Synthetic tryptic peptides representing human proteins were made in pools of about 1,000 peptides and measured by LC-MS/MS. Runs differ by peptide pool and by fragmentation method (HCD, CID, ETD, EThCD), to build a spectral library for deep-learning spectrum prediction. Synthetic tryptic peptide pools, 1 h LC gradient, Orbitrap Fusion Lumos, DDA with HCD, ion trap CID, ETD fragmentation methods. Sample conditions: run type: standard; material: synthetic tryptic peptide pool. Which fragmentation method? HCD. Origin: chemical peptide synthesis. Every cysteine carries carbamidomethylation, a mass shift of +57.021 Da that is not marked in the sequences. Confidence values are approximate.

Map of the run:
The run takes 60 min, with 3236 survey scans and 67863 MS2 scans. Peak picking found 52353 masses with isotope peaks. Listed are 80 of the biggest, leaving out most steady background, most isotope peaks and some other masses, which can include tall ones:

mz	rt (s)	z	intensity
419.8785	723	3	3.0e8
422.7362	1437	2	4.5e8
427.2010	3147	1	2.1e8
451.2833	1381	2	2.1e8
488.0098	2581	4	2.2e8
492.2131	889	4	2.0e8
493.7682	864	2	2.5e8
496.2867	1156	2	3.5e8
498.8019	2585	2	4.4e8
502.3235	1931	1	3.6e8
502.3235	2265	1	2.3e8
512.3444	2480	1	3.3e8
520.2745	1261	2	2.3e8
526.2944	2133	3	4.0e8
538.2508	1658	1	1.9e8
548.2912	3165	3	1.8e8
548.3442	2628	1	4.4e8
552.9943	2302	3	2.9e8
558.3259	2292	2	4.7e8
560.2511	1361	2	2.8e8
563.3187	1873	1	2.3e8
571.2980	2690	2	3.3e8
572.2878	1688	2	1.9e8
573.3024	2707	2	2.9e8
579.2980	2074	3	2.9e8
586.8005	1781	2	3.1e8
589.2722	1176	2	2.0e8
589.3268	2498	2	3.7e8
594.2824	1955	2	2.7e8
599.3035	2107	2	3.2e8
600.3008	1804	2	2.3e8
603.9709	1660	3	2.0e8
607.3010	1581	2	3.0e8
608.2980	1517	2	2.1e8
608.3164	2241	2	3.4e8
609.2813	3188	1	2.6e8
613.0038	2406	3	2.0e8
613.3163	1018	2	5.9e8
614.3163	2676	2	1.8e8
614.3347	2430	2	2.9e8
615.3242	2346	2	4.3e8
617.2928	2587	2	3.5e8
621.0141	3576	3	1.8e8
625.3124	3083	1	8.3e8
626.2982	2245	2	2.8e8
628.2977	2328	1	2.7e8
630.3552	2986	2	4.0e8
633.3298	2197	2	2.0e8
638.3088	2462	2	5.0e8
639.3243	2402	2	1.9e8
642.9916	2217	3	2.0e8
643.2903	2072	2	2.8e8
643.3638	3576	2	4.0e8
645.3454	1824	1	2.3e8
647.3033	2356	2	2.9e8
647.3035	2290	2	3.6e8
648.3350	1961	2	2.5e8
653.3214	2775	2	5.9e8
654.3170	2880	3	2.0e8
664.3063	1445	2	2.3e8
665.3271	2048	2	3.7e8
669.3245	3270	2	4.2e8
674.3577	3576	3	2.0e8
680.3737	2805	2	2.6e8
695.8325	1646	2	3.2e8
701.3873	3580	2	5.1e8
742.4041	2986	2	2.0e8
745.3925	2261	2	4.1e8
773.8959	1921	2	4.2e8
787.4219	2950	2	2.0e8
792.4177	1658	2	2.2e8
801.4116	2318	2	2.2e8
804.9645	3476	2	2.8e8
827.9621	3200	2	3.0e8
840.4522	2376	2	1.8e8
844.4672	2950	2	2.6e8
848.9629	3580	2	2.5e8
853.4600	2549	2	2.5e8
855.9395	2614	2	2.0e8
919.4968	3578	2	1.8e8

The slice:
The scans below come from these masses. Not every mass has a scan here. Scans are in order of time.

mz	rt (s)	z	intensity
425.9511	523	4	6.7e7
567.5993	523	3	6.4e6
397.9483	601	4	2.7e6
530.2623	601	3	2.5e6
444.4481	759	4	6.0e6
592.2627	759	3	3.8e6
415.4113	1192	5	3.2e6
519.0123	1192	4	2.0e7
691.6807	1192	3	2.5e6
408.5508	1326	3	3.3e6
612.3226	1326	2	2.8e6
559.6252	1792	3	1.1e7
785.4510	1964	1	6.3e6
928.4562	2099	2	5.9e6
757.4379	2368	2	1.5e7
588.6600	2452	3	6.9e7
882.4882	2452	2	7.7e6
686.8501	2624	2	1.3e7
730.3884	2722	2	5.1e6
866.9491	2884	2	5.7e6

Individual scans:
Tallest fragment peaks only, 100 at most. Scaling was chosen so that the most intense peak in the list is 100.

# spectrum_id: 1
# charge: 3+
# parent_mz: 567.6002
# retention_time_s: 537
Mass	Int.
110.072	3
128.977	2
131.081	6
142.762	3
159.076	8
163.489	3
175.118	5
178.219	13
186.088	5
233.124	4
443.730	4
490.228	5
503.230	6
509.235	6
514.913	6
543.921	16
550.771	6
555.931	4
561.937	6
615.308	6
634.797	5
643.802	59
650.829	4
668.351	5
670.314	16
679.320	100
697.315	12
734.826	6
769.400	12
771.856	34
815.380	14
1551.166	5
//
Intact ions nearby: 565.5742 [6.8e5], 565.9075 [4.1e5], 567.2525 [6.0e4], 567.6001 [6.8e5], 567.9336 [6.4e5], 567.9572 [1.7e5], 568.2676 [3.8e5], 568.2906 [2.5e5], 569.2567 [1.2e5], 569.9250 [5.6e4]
Annotated peaks:
175.12: y1 +R
668.35: y6
769.40: y7 +T
550.77: y10^2+ +GHH
643.80: y12^2+ +GE
679.32: y13^2+ +A
771.86: y15^2+ +GQ
514.91: y15^3+
815.38: y16^2+ +S
543.92: y16^3+
159.08: b2 +AS
634.80: y12-H2O^2+
670.31: y13-H2O^2+
734.83: y14-NH3^2+
131.08: a2
561.94: p-NH3^3+
186.09: GQ internal
110.07: immonium H
ID: ASGQAGEGHHTGDLAHR
Posterior probability: 99%
Not ruled out: none in contention

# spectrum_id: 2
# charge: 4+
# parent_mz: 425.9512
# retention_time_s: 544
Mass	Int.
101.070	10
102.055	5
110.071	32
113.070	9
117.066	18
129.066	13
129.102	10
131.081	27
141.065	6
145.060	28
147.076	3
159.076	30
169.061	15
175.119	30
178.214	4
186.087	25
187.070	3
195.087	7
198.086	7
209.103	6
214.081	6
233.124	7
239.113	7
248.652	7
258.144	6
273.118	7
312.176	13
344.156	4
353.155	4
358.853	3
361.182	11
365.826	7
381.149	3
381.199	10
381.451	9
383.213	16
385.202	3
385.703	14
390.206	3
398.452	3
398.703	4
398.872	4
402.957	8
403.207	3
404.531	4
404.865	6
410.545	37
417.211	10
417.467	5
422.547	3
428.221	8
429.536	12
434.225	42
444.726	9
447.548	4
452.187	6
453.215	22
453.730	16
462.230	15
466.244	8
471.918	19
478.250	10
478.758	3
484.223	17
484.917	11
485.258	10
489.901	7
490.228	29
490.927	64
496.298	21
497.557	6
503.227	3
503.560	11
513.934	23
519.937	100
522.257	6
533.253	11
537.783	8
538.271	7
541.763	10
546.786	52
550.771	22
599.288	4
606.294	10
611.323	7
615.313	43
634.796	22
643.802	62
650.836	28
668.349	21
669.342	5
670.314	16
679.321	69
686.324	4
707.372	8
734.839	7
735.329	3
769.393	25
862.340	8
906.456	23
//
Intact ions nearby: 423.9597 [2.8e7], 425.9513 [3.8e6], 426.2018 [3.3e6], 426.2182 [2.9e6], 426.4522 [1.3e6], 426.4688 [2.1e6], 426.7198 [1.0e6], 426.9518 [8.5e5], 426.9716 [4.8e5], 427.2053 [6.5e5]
The same neutral mass as scan 1, at another charge and at about the same time. The peaks in common include that scan's b2, y1, y6, y7, y10^2+, y12^2+ and y13^2+.
Annotated peaks:
175.12: y1 +R
312.18: y2 +H
383.21: y3 +A
496.30: y4 +L
248.65: y4^2+
611.32: y5 +D
668.35: y6 +G
769.39: y7 +T
385.20: y7^2+
906.46: y8 +H
453.73: y8^2+
522.26: y9^2+ +H
550.77: y10^2+ +G
643.80: y12^2+ +GE
429.54: y12^3+
679.32: y13^2+ +A
453.22: y13^3+
159.08: b2 +AS
344.16: b4 +GQ
444.73: y8-H2O^2+
541.76: y10-H2O^2+
606.29: y11-H2O^2+
634.80: y12-H2O^2+
670.31: y13-H2O^2+
734.84: y14-NH3^2+
141.07: b2-H2O
198.09: b3-H2O
131.08: a2
117.07: SG-CO internal
129.07: AG internal
145.06: SG internal
169.06: GE-H2O internal
186.09: GQ internal
187.07: GE internal
195.09: GH internal
209.10: AH internal
239.11: HT internal
273.12: SGQ internal
381.15: GEGH internal
101.07: immonium Q
102.06: immonium E
110.07: immonium H
669.34: y6 isotope
735.33: y14-NH3^2+ isotope
ID: ASGQAGEGHHTGDLAHR
Posterior probability: 99%
Not ruled out: none in contention

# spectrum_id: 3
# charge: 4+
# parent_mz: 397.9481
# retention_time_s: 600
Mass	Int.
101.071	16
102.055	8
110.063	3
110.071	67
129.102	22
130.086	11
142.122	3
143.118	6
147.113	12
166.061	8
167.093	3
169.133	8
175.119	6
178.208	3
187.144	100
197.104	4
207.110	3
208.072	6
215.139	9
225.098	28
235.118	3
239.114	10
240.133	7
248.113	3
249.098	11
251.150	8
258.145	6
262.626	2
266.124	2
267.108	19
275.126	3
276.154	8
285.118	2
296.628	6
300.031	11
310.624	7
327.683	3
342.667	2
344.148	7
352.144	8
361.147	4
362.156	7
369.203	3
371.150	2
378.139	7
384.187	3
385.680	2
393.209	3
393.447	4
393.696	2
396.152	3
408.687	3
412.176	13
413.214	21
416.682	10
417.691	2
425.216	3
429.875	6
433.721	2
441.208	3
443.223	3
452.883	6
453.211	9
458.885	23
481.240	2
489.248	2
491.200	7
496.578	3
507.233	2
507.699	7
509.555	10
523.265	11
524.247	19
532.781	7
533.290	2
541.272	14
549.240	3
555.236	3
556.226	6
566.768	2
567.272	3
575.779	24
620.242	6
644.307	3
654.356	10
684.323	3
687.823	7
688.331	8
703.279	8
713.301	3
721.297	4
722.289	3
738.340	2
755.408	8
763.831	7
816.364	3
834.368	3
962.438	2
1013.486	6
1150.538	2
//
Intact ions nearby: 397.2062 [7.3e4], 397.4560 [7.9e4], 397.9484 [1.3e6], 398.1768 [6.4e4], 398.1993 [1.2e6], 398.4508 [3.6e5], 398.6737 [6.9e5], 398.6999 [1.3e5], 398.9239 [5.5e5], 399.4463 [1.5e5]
Annotated peaks:
147.11: y1 +K
276.15: y2 +E
413.21: y3 +H
207.11: y3^2+
541.27: y4 +Q
654.36: y5 +L
327.68: y5^2+
755.41: y6 +T
1013.49: y8 +EE
1150.54: y9 +H
575.78: y9^2+
384.19: y9^3+
644.31: y10^2+ +H
429.88: y10^3+
687.82: y11^2+ +S
458.89: y11^3+
496.58: y12^3+ +L
215.14: b2 +TL
834.37: b7
417.69: b7^2+
129.10: y1-H2O
130.09: y1-NH3
258.15: y2-H2O
523.27: y4-H2O
524.25: y4-NH3
262.63: y4-NH3^2+
369.20: y6-H2O^2+
433.72: y7-H2O^2+
566.77: y9-H2O^2+
816.36: b7-H2O
408.69: b7-H2O^2+
187.14: a2
393.45: p-H2O^4+
393.70: p-NH3^4+
197.10: SH-CO internal
225.10: SH internal
239.11: HE-CO internal
249.10: HE-H2O internal
266.12: QH internal
267.11: HE internal
275.13: HH internal
344.15: SHH-H2O internal
362.16: SHH internal
378.14: HEE-H2O internal
396.15: HEE internal
491.20: SHHE internal
101.07: immonium Q
102.06: immonium E
110.07: immonium H
567.27: y9-H2O^2+ isotope
688.33: y11^2+ isotope
ID: TLSHHEETLQHEK
Posterior probability: 99%
Not ruled out: none in contention

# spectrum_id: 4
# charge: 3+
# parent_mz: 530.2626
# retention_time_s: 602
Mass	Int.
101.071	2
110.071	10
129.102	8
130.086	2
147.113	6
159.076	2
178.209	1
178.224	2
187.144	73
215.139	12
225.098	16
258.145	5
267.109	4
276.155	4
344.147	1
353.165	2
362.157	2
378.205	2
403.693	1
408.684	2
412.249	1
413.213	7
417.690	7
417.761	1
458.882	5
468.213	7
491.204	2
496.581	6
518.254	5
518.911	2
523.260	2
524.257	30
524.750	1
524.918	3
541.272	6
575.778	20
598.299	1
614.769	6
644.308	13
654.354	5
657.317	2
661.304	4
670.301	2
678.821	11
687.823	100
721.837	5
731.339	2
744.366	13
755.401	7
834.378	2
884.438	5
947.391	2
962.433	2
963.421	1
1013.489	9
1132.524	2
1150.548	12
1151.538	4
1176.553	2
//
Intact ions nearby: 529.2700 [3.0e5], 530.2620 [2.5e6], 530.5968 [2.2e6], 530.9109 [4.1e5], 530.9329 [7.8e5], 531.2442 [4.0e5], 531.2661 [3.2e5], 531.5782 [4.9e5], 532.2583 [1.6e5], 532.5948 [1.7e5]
Same neutral mass as scan 3, in a different charge state and at about the same time. Shared peaks include that scan's y6, y8, y9, y9^2+, y10^2+, y11^2+, y11^3+ and y12^3+.
Annotated peaks:
147.11: y1 +K
276.16: y2 +E
413.21: y3 +H
541.27: y4 +Q
654.35: y5 +L
755.40: y6 +T
378.21: y6^2+
884.44: y7 +E
1013.49: y8 +E
1150.55: y9 +H
575.78: y9^2+
644.31: y10^2+ +H
687.82: y11^2+ +S
458.88: y11^3+
744.37: y12^2+ +L
496.58: y12^3+
215.14: b2 +TL
353.17: b6^2+
834.38: b7 +E
417.69: b7^2+
468.21: b8^2+ +T
524.75: b9^2+ +L
1176.55: b10 +Q
657.32: b11^2+ +H
721.84: b12^2+ +E
129.10: y1-H2O
130.09: y1-NH3
258.15: y2-H2O
523.26: y4-H2O
1132.52: y9-H2O
678.82: y11-H2O^2+
408.68: b7-H2O^2+
187.14: a2
524.26: p-H2O^3+
225.10: SH internal
267.11: HE internal
344.15: SHH-H2O internal
362.16: SHH internal
491.20: SHHE internal
101.07: immonium Q
110.07: immonium H
1151.54: y9 isotope
ID: TLSHHEETLQHEK
Posterior probability: 99%
Not ruled out: none in contention

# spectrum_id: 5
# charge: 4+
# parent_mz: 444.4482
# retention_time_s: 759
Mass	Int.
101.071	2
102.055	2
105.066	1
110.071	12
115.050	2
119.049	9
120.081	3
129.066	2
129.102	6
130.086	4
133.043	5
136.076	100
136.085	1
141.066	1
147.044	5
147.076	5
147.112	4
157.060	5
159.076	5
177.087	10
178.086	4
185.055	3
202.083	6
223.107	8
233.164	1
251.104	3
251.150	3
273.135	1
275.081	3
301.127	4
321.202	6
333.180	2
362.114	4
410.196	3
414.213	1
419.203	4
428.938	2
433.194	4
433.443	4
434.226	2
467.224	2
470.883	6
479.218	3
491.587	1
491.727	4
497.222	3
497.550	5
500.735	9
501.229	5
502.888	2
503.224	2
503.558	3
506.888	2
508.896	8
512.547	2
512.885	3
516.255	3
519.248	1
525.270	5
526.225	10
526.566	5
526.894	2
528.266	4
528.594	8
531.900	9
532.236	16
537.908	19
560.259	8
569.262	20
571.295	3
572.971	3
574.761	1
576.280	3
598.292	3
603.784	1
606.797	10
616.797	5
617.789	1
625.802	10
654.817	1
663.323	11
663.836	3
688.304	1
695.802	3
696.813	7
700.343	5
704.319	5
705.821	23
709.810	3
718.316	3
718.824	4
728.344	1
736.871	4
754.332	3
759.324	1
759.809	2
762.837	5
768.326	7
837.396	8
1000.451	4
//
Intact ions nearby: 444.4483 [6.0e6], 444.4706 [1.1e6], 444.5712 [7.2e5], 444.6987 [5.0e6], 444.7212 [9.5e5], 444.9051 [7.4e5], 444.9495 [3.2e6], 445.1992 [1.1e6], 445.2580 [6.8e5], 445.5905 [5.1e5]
Annotated peaks:
177.09: y2 +TG
571.30: y5 +RTH
700.34: y6 +E
837.40: y7 +H
419.20: y7^2+
1000.45: y8 +Y
500.74: y8^2+
569.26: y9^2+ +H
625.80: y10^2+ +L
705.82: y11^2+ +C
470.88: y11^3+
762.84: y12^2+ +N
508.90: y12^3+
537.91: y13^3+ +S
251.10: b2 +YS
159.08: y2-H2O
410.20: y7-H2O^2+
491.73: y8-H2O^2+
560.26: y9-H2O^2+
616.80: y10-H2O^2+
696.81: y11-H2O^2+
754.33: y12-NH3^2+
223.11: a2
202.08: SN internal
251.15: LH internal
273.14: HY-CO internal
275.08: NC internal
301.13: HY internal
362.11: SNC internal
414.21: LHY internal
102.06: immonium E
110.07: immonium H
133.04: immonium C(cam)
136.08: immonium Y
501.23: y8^2+ isotope
ID: YSNCLHYHERTHTG
Posterior probability: 99%
Not ruled out: none in contention

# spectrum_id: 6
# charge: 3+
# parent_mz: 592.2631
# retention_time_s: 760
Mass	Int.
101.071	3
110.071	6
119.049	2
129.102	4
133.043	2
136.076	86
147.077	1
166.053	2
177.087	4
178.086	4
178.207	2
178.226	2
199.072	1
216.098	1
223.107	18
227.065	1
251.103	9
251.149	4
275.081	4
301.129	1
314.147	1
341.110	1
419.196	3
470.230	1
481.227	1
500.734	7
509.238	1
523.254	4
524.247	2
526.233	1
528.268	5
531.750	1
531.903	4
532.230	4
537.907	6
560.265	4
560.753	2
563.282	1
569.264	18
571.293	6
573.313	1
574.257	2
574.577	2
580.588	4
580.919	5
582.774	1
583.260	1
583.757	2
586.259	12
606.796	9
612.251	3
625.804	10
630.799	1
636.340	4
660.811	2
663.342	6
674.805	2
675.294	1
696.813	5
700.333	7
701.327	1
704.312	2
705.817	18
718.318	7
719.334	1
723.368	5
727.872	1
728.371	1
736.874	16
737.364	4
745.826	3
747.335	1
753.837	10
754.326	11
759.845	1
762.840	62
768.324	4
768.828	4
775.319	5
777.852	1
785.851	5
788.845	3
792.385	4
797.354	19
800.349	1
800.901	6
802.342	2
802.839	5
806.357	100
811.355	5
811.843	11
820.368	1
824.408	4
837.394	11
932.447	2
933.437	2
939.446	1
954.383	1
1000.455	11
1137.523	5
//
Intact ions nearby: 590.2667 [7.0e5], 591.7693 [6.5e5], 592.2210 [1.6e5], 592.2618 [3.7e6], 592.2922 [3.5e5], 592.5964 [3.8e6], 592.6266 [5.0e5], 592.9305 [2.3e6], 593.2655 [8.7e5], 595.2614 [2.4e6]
Same neutral mass as scan 5, in a different charge state and at about the same time. Recurring here: that scan's y7^2+, y8, y8^2+, y9^2+, y10^2+, y11^2+, y12^2+ and y13^3+.
Annotated peaks:
177.09: y2 +TG
314.15: y3 +H
571.29: y5 +RT
700.33: y6 +E
837.39: y7 +H
419.20: y7^2+
1000.46: y8 +Y
500.73: y8^2+
1137.52: y9 +H
569.26: y9^2+
625.80: y10^2+ +L
705.82: y11^2+ +C
762.84: y12^2+ +N
806.36: y13^2+ +S
537.91: y13^3+
251.10: b2 +YS
775.32: b6
820.37: y7-NH3
560.27: y9-H2O^2+
560.75: y9-NH3^2+
696.81: y11-H2O^2+
753.84: y12-H2O^2+
754.33: y12-NH3^2+
797.35: y13-H2O^2+
223.11: a2
586.26: p-H2O^3+
251.15: LH internal
275.08: NC internal
301.13: HY internal
110.07: immonium H
133.04: immonium C(cam)
136.08: immonium Y
701.33: y6 isotope
ID: YSNCLHYHERTHTG
Posterior probability: 99%
Not ruled out: none in contention

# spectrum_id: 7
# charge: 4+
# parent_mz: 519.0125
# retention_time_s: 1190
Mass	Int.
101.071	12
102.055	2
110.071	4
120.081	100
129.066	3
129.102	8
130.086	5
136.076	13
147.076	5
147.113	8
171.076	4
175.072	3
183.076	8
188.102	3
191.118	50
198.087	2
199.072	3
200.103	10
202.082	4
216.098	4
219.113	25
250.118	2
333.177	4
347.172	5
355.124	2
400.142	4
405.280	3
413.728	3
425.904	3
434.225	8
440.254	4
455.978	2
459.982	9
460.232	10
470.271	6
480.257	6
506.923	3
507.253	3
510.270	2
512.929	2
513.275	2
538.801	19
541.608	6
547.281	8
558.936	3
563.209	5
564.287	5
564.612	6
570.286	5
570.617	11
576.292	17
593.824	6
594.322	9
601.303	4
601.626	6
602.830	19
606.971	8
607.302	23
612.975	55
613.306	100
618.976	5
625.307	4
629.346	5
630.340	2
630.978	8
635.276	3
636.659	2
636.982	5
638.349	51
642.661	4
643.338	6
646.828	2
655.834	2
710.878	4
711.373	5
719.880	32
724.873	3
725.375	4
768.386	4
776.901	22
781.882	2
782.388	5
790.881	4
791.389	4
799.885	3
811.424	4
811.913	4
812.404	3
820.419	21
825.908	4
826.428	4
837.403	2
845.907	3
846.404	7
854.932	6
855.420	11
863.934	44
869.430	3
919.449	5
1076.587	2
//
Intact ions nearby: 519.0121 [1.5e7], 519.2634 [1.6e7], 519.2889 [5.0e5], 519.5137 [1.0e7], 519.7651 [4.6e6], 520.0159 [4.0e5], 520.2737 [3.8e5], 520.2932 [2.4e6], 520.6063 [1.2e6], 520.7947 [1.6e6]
Annotated peaks:
147.11: y1 +K
333.18: y3 +GE
434.23: y4 +T
413.73: y7^2+ +RVH
470.27: y8^2+ +L
1076.59: y9 +H
538.80: y9^2+
602.83: y10^2+ +Q
638.35: y11^2+ +A
425.90: y11^3+
719.88: y12^2+ +Y
480.26: y12^3+
776.90: y13^2+ +N
863.93: y15^2+ +SS
576.29: y15^3+
618.98: y16^3+ +Q
642.66: y17^3+ +A
219.11: b2 +FA
347.17: b3 +Q
635.28: b6 +SSN
820.42: b14^2+
547.28: b14^3+
129.10: y1-H2O
130.09: y1-NH3
593.82: y10-H2O^2+
594.32: y10-NH3^2+
629.35: y11-H2O^2+
710.88: y12-H2O^2+
711.37: y12-NH3^2+
768.39: y13-NH3^2+
854.93: y15-H2O^2+
855.42: y15-NH3^2+
919.45: y16-NH3^2+
191.12: a2
147.08: SS-CO internal
175.07: SS internal
188.10: QS-CO internal
198.09: QS-H2O internal
200.10: AQ internal
202.08: SN internal
216.10: QS internal
101.07: immonium Q
102.06: immonium E
110.07: immonium H
120.08: immonium F
136.08: immonium Y
ID: FAQSSNYAQHLRVHTGEK
Posterior probability: 99%
Not ruled out: none in contention

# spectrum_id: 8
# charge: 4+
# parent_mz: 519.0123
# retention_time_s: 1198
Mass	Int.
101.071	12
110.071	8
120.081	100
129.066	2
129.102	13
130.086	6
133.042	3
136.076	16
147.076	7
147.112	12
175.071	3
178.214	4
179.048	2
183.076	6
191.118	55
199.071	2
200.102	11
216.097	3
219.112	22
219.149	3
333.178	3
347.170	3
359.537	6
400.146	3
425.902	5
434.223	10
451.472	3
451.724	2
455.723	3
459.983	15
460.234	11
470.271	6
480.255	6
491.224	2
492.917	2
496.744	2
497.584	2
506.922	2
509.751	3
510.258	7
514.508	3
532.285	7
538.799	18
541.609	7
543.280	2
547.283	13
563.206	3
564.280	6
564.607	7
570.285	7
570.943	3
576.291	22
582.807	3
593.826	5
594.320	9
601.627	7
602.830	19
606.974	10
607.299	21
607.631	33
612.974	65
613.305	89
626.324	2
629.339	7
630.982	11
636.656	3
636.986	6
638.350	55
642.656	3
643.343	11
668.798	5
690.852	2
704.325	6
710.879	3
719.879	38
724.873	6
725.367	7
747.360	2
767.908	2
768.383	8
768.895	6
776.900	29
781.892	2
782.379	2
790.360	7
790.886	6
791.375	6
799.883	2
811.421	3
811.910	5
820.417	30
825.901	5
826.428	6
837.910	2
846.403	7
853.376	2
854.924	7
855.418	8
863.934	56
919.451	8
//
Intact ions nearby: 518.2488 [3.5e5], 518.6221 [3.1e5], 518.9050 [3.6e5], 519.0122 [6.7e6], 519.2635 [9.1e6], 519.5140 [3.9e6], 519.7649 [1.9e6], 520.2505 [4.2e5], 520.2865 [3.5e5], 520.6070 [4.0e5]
The same precursor as scan 7 and at about the same time. Recurring here: scan 7's y11^2+, y11^3+, y12^2+, y12^3+, y13^2+, y15^2+, y15^3+ and y17^3+.
Annotated peaks:
147.11: y1 +K
333.18: y3 +GE
434.22: y4 +T
470.27: y8^2+
538.80: y9^2+ +H
359.54: y9^3+
602.83: y10^2+ +Q
638.35: y11^2+ +A
425.90: y11^3+
719.88: y12^2+ +Y
480.26: y12^3+
776.90: y13^2+ +N
863.93: y15^2+ +SS
576.29: y15^3+
642.66: y17^3+ +AQ
219.11: b2 +FA
347.17: b3 +Q
129.10: y1-H2O
130.09: y1-NH3
593.83: y10-H2O^2+
594.32: y10-NH3^2+
629.34: y11-H2O^2+
710.88: y12-H2O^2+
768.38: y13-NH3^2+
854.92: y15-H2O^2+
855.42: y15-NH3^2+
919.45: y16-NH3^2+
191.12: a2
514.51: p-H2O^4+
147.08: SS-CO internal
175.07: SS internal
200.10: AQ internal
216.10: QS internal
101.07: immonium Q
110.07: immonium H
120.08: immonium F
136.08: immonium Y
768.90: y13-NH3^2+ isotope
ID: FAQSSNYAQHLRVHTGEK
Posterior probability: 99%
Not ruled out: none in contention

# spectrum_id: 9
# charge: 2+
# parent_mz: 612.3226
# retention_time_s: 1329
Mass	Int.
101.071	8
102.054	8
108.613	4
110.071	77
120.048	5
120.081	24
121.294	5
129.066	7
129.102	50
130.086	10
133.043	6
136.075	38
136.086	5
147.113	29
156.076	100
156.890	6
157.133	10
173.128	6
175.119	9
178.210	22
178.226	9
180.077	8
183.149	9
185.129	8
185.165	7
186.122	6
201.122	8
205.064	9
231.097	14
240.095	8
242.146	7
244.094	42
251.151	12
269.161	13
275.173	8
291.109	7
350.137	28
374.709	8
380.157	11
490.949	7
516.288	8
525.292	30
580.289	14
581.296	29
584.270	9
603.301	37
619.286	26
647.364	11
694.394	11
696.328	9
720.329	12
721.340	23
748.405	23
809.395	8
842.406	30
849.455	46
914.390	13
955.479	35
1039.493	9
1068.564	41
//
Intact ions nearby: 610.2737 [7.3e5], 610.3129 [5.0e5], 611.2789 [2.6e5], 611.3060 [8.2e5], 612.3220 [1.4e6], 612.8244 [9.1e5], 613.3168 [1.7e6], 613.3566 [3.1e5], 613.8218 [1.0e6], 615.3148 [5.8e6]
Annotated peaks:
156.08: y1 +H
269.16: y2 +I
647.36: y5 +HQI
748.41: y6 +T
374.71: y6^2+
849.46: y7 +T
525.29: y9^2+ +SL
842.41: b8
955.48: b9 +I
1068.56: b10 +I
251.15: y2-H2O
516.29: y9-H2O^2+
244.09: b3-H2O
696.33: b7-H2O
173.13: SL-CO internal
201.12: SL internal
242.15: QI internal
101.07: immonium Q
110.07: immonium H
ID: SSSLTTHQIIH
Posterior probability: 99%
Not ruled out: none in contention

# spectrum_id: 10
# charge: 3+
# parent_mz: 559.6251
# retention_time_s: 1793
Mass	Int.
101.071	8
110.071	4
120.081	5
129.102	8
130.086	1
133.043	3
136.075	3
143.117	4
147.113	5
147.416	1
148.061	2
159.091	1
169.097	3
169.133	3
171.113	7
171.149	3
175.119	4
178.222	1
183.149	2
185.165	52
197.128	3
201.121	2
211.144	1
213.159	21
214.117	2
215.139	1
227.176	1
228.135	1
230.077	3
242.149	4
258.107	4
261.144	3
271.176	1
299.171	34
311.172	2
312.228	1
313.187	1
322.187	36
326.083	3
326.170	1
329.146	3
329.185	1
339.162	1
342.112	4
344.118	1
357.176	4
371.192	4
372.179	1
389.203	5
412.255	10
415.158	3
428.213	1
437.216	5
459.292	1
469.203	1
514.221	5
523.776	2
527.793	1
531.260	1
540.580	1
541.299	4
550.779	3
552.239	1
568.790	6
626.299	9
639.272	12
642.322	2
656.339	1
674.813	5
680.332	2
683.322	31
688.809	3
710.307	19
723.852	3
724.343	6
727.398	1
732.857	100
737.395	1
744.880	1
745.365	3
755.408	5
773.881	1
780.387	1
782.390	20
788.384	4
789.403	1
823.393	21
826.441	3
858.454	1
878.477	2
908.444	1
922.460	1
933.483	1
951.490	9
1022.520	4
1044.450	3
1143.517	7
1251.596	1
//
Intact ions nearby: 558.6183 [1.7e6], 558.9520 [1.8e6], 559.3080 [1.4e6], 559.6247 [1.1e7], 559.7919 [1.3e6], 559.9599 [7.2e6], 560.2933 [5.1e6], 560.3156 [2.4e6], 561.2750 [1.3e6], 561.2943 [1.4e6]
Annotated peaks:
175.12: y1 +R
322.19: y2 +F
437.22: y3 +D
552.24: y4 +D
639.27: y5 +S
710.31: y6 +A
823.39: y7 +L
951.49: y8 +K
1022.52: y9 +A
568.79: y10^2+ +N
1251.60: y11 +D
626.30: y11^2+
789.40: y14^2+ +VNI
313.19: b3 +VVN
541.30: b5 +ID
933.48: y8-H2O
780.39: y14-H2O^2+
171.15: a2
120.08: immonium F
ID: VVNIDNAKLASDDFR
Posterior probability: 99%
Not ruled out: none in contention

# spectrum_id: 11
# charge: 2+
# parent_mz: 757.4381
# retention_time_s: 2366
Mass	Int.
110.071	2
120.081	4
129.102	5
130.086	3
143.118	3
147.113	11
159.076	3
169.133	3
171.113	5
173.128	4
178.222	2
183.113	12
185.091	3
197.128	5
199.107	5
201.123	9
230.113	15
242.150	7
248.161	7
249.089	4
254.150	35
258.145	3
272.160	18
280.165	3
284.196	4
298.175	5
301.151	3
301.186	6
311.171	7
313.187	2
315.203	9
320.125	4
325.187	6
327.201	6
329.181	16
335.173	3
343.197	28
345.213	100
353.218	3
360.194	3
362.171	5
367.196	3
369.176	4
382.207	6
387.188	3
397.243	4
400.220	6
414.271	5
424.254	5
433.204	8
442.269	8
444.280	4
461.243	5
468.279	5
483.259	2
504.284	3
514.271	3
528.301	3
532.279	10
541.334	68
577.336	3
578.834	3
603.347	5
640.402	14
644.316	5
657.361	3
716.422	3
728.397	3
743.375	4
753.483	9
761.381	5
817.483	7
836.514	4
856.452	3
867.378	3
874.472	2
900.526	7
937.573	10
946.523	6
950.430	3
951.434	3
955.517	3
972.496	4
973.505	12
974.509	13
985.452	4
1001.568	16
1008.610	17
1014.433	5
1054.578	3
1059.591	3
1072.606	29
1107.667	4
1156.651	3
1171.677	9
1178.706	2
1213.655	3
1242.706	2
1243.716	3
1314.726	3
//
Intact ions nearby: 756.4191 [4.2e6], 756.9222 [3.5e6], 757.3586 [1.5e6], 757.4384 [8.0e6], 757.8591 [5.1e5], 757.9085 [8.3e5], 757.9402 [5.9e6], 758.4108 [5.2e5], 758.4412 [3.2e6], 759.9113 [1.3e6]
Annotated peaks: nothing assigned
ID: no reliable match

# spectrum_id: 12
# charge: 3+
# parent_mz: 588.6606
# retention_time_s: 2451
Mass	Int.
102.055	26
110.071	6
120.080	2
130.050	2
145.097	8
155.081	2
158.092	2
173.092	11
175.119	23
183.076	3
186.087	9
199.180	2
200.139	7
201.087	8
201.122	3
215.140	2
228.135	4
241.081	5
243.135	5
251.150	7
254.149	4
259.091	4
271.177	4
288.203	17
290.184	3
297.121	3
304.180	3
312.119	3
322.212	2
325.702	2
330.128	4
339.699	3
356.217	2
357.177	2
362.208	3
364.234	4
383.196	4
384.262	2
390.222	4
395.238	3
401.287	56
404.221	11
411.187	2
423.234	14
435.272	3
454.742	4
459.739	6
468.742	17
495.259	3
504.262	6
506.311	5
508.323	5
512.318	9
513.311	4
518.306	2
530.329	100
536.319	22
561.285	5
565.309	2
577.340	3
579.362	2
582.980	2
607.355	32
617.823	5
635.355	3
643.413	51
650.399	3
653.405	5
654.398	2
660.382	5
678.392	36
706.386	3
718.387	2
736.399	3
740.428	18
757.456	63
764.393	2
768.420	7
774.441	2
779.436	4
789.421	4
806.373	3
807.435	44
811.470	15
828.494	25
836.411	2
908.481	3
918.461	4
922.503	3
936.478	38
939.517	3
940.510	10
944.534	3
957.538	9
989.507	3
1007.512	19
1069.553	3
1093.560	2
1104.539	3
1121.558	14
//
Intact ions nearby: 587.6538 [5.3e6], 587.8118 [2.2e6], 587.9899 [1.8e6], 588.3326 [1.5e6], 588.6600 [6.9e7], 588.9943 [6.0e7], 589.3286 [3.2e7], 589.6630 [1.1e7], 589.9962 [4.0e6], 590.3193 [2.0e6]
Annotated peaks:
175.12: y1 +R
288.20: y2 +I
401.29: y3 +L
530.33: y4 +E
643.41: y5 +L
322.21: y5^2+
757.46: y6 +N
828.49: y7 +A
957.54: y8 +E
173.09: b2 +TA
423.23: b4 +LH
536.32: b5 +L
607.36: b6 +A
304.18: b6^2+
678.39: b7 +A
339.70: b7^2+
807.44: b8 +E
404.22: b8^2+
936.48: b9 +E
468.74: b9^2+
1007.51: b10 +A
504.26: b10^2+
1121.56: b11 +N
561.29: b11^2+
617.82: b12^2+ +L
158.09: y1-NH3
271.18: y2-NH3
384.26: y3-NH3
512.32: y4-H2O
740.43: y6-NH3
811.47: y7-NH3
939.52: y8-H2O
940.51: y8-NH3
1069.55: y9-NH3
155.08: b2-H2O
518.31: b5-H2O
660.38: b7-H2O
789.42: b8-H2O
918.46: b9-H2O
459.74: b9-H2O^2+
989.51: b10-H2O
495.26: b10-H2O^2+
1104.54: b11-NH3
145.10: a2
395.24: a4
508.32: a5
579.36: a6
650.40: a7
779.44: a8
908.48: a9
1093.56: a11
582.98: p-NH3^3+
183.08: AE-H2O internal
186.09: AN internal
200.14: NL-CO internal
201.09: AE internal
215.14: LE-CO internal
228.14: NL internal
241.08: EE-H2O internal
243.14: LE internal
251.15: LH internal
259.09: EE internal
312.12: AEE-H2O internal
330.13: AEE internal
356.22: LEL internal
357.18: NLE internal
364.23: LHL internal
435.27: ALHL internal
102.06: immonium E
110.07: immonium H
ID: TALHLAAEEANLELIR
Posterior probability: 99%
Not ruled out: none in contention

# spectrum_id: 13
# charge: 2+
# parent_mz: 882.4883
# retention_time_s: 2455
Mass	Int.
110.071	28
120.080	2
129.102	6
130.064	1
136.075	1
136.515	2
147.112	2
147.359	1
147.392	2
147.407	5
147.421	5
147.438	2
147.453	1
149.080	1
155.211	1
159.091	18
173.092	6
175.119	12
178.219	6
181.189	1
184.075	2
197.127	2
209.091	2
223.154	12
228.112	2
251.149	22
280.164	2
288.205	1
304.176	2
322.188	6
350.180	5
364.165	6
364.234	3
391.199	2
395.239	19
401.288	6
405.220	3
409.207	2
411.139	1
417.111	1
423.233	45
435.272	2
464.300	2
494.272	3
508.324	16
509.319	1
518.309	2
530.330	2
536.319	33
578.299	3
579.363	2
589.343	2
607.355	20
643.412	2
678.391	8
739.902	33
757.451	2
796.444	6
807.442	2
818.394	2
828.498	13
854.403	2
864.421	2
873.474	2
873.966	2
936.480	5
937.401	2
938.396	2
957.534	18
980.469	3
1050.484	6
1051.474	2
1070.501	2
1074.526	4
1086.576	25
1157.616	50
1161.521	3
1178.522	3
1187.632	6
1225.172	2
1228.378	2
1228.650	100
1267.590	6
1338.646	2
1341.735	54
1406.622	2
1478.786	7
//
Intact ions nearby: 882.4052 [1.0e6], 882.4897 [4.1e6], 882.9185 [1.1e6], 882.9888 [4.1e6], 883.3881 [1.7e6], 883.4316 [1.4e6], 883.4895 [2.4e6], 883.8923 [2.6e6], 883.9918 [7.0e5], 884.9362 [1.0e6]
The same neutral mass as scan 12, at another charge and at about the same time. The peaks in common include that scan's y1, y2, y3, y4, y5, y6, y7 and y8.
Annotated peaks:
175.12: y1 +R
288.21: y2 +I
401.29: y3 +L
530.33: y4 +E
643.41: y5 +L
757.45: y6 +N
828.50: y7 +A
957.53: y8 +E
1086.58: y9 +E
1157.62: y10 +A
1228.65: y11 +A
1341.74: y12 +L
1478.79: y13 +H
739.90: y13^2+
796.44: y14^2+ +L
173.09: b2 +TA
423.23: b4 +LH
536.32: b5 +L
607.36: b6 +A
678.39: b7 +A
807.44: b8 +E
936.48: b9 +E
405.22: b4-H2O
518.31: b5-H2O
589.34: b6-H2O
395.24: a4
508.32: a5
579.36: a6
873.47: p-H2O^2+
873.97: p-NH3^2+
223.15: LH-CO internal
251.15: LH internal
322.19: ALH internal
364.23: LHL internal
435.27: ALHL internal
110.07: immonium H
509.32: a5 isotope
ID: TALHLAAEEANLELIR
Posterior probability: 99%
Not ruled out: none in contention

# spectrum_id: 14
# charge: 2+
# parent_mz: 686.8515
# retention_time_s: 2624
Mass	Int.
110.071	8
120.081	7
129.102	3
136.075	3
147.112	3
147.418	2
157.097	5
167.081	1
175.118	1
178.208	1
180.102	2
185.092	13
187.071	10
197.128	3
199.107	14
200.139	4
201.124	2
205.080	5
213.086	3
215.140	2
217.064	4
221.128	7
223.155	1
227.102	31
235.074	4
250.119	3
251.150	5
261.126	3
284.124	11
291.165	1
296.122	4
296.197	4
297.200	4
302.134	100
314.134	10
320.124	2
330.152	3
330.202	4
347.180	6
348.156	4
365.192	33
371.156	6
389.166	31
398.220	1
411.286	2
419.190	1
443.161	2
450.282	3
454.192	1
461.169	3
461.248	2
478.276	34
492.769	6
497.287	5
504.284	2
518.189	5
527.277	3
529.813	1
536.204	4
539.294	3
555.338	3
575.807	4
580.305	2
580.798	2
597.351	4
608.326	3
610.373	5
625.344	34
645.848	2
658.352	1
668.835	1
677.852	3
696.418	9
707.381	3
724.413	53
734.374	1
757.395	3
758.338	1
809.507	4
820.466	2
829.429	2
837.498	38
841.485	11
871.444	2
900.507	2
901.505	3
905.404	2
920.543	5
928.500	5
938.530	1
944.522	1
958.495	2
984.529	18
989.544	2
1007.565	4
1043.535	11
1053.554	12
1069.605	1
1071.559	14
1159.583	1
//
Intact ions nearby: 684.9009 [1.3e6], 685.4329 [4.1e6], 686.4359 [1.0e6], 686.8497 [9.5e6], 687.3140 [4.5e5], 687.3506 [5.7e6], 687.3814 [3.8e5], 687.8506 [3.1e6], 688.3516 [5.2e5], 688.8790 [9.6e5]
Annotated peaks:
205.08: y2 +EG
302.13: y3 +P
389.17: y4 +S
536.20: y5 +M(+15.99)
365.19: b3 +NLH
478.28: b4 +I
625.34: b5 +F
724.41: b6 +V
837.50: b7 +I
984.53: b8 +M(+15.99)
492.77: b8^2+
1071.56: b9 +S
187.07: y2-H2O
284.12: y3-H2O
371.16: y4-H2O
518.19: y5-H2O
347.18: b3-H2O
461.25: b4-NH3
707.38: b6-NH3
820.47: b7-NH3
920.54: b8-CH4SO
1007.57: b9-CH4SO
1053.55: b9-H2O
527.28: b9-H2O^2+
575.81: b10-H2O^2+
200.14: a2
450.28: a4
597.35: a5
696.42: a6
809.51: a7
157.10: SP-CO internal
167.08: SP-H2O internal
185.09: SP internal
199.11: PE-CO internal
217.06: M(+15.99)S-H2O internal
223.16: LH-CO internal
227.10: PE internal
235.07: M(+15.99)S internal
251.15: LH internal
261.13: IM(+15.99) internal
296.12: SPE-H2O internal
314.13: SPE internal
330.15: IM(+15.99)S-H2O internal
348.16: IM(+15.99)S internal
398.22: HIF internal
461.17: M(+15.99)SPE internal
497.29: HIFV internal
110.07: immonium H
120.08: immonium F
ID: NLHIFVIM(+15.99)SPEG
Posterior probability: 99%
Not ruled out: none in contention

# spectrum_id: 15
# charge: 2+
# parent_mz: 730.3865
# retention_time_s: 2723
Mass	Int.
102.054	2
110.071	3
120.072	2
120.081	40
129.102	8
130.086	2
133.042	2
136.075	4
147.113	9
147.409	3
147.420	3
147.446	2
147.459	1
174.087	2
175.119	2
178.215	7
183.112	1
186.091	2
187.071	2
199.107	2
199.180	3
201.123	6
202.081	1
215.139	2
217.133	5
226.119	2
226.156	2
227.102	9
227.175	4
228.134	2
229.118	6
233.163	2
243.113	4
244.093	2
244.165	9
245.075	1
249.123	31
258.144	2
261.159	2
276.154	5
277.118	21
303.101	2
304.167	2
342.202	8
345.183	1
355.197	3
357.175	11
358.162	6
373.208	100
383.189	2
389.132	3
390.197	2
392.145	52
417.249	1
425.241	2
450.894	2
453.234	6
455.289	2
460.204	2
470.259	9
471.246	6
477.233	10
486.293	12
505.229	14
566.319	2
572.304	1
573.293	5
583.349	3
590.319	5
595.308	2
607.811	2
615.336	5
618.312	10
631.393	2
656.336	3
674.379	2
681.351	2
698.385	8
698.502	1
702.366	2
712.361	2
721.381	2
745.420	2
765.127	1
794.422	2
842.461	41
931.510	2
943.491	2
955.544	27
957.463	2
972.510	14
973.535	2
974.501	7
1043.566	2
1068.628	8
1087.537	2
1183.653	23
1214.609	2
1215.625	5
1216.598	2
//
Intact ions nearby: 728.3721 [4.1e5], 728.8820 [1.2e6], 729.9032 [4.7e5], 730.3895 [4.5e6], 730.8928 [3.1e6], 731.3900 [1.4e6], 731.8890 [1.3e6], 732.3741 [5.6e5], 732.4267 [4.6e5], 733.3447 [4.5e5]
Annotated peaks:
147.11: y1 +K
276.15: y2 +E
373.21: y3 +P
486.29: y4 +I
615.34: y5 +E
842.46: y7 +LN
955.54: y8 +L
1068.63: y9 +L
1183.65: y10 +D
277.12: b2 +FE
392.15: b3 +D
505.23: b4 +L
618.31: b5 +L
129.10: y1-H2O
130.09: y1-NH3
258.14: y2-H2O
355.20: y3-H2O
957.46: b8-NH3
249.12: a2
477.23: a4
590.32: a5
721.38: p-H2O^2+
199.11: PE-CO internal
199.18: LL-CO internal
201.12: DL-CO internal
227.10: PE internal
227.18: LL internal
228.13: LN internal
229.12: DL internal
244.09: NE internal
245.08: ED internal
342.20: DLL internal
357.18: LNE internal
358.16: EDL internal
455.29: DLLL internal
470.26: LLNE internal
471.25: EDLL internal
102.05: immonium E
120.08: immonium F
ID: FEDLLLNEIPEK
Posterior probability: 99%
Not ruled out: none in contention

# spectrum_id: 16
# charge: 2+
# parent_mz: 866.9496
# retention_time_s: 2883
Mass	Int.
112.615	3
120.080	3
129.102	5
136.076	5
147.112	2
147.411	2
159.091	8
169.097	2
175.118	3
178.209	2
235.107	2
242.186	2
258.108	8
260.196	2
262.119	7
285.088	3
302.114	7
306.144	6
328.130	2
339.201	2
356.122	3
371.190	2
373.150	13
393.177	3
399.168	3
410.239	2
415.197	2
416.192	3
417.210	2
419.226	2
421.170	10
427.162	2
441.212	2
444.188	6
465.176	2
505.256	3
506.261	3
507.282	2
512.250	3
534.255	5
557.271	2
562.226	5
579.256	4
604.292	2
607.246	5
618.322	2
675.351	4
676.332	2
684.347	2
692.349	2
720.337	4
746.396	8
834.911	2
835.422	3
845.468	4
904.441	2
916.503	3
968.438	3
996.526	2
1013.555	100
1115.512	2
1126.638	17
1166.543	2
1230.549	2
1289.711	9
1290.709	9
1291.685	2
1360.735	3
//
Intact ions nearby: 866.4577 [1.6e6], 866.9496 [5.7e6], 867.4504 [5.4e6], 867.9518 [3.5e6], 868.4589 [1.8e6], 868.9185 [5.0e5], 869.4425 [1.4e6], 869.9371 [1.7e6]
Annotated peaks:
175.12: y1 +R
505.26: y4 +CVA
746.40: y7 +AAV
845.47: y8 +V
916.50: y9 +A
1013.56: y10 +P
507.28: y10^2+
1126.64: y11 +L
1289.71: y12 +Y
1360.74: y13 +A
302.11: b2 +WD
373.15: b3 +A
444.19: b4 +A
607.25: b5 +Y
720.34: b6 +L
996.53: y10-NH3
416.19: a4
579.26: a5
692.35: a6
169.10: PA internal
235.11: AY internal
258.11: DAA internal
306.14: AAY internal
339.20: PAVA internal
410.24: PAVAA internal
419.23: AAYL internal
421.17: DAAY internal
136.08: immonium Y
159.09: immonium W
1290.71: y12 isotope
ID: WDAAYLPAVAAVCVAR
Posterior probability: 99%
Not ruled out: none in contention

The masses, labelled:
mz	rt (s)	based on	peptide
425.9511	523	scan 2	ASGQAGEGHHTGDLAHR
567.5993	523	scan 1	ASGQAGEGHHTGDLAHR
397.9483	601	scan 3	TLSHHEETLQHEK
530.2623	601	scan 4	TLSHHEETLQHEK
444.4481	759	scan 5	YSNCLHYHERTHTG
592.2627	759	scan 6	YSNCLHYHERTHTG
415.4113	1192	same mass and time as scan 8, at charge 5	FAQSSNYAQHLRVHTGEK
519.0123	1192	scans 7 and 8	FAQSSNYAQHLRVHTGEK
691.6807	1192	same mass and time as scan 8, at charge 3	FAQSSNYAQHLRVHTGEK
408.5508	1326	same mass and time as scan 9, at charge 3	SSSLTTHQIIH
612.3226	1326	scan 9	SSSLTTHQIIH
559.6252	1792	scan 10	VVNIDNAKLASDDFR
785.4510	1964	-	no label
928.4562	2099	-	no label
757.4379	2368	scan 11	no label
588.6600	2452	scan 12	TALHLAAEEANLELIR
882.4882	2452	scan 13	TALHLAAEEANLELIR
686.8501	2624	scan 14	NLHIFVIM(+15.99)SPEG
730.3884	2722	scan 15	FEDLLLNEIPEK
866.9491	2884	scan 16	WDAAYLPAVAAVCVAR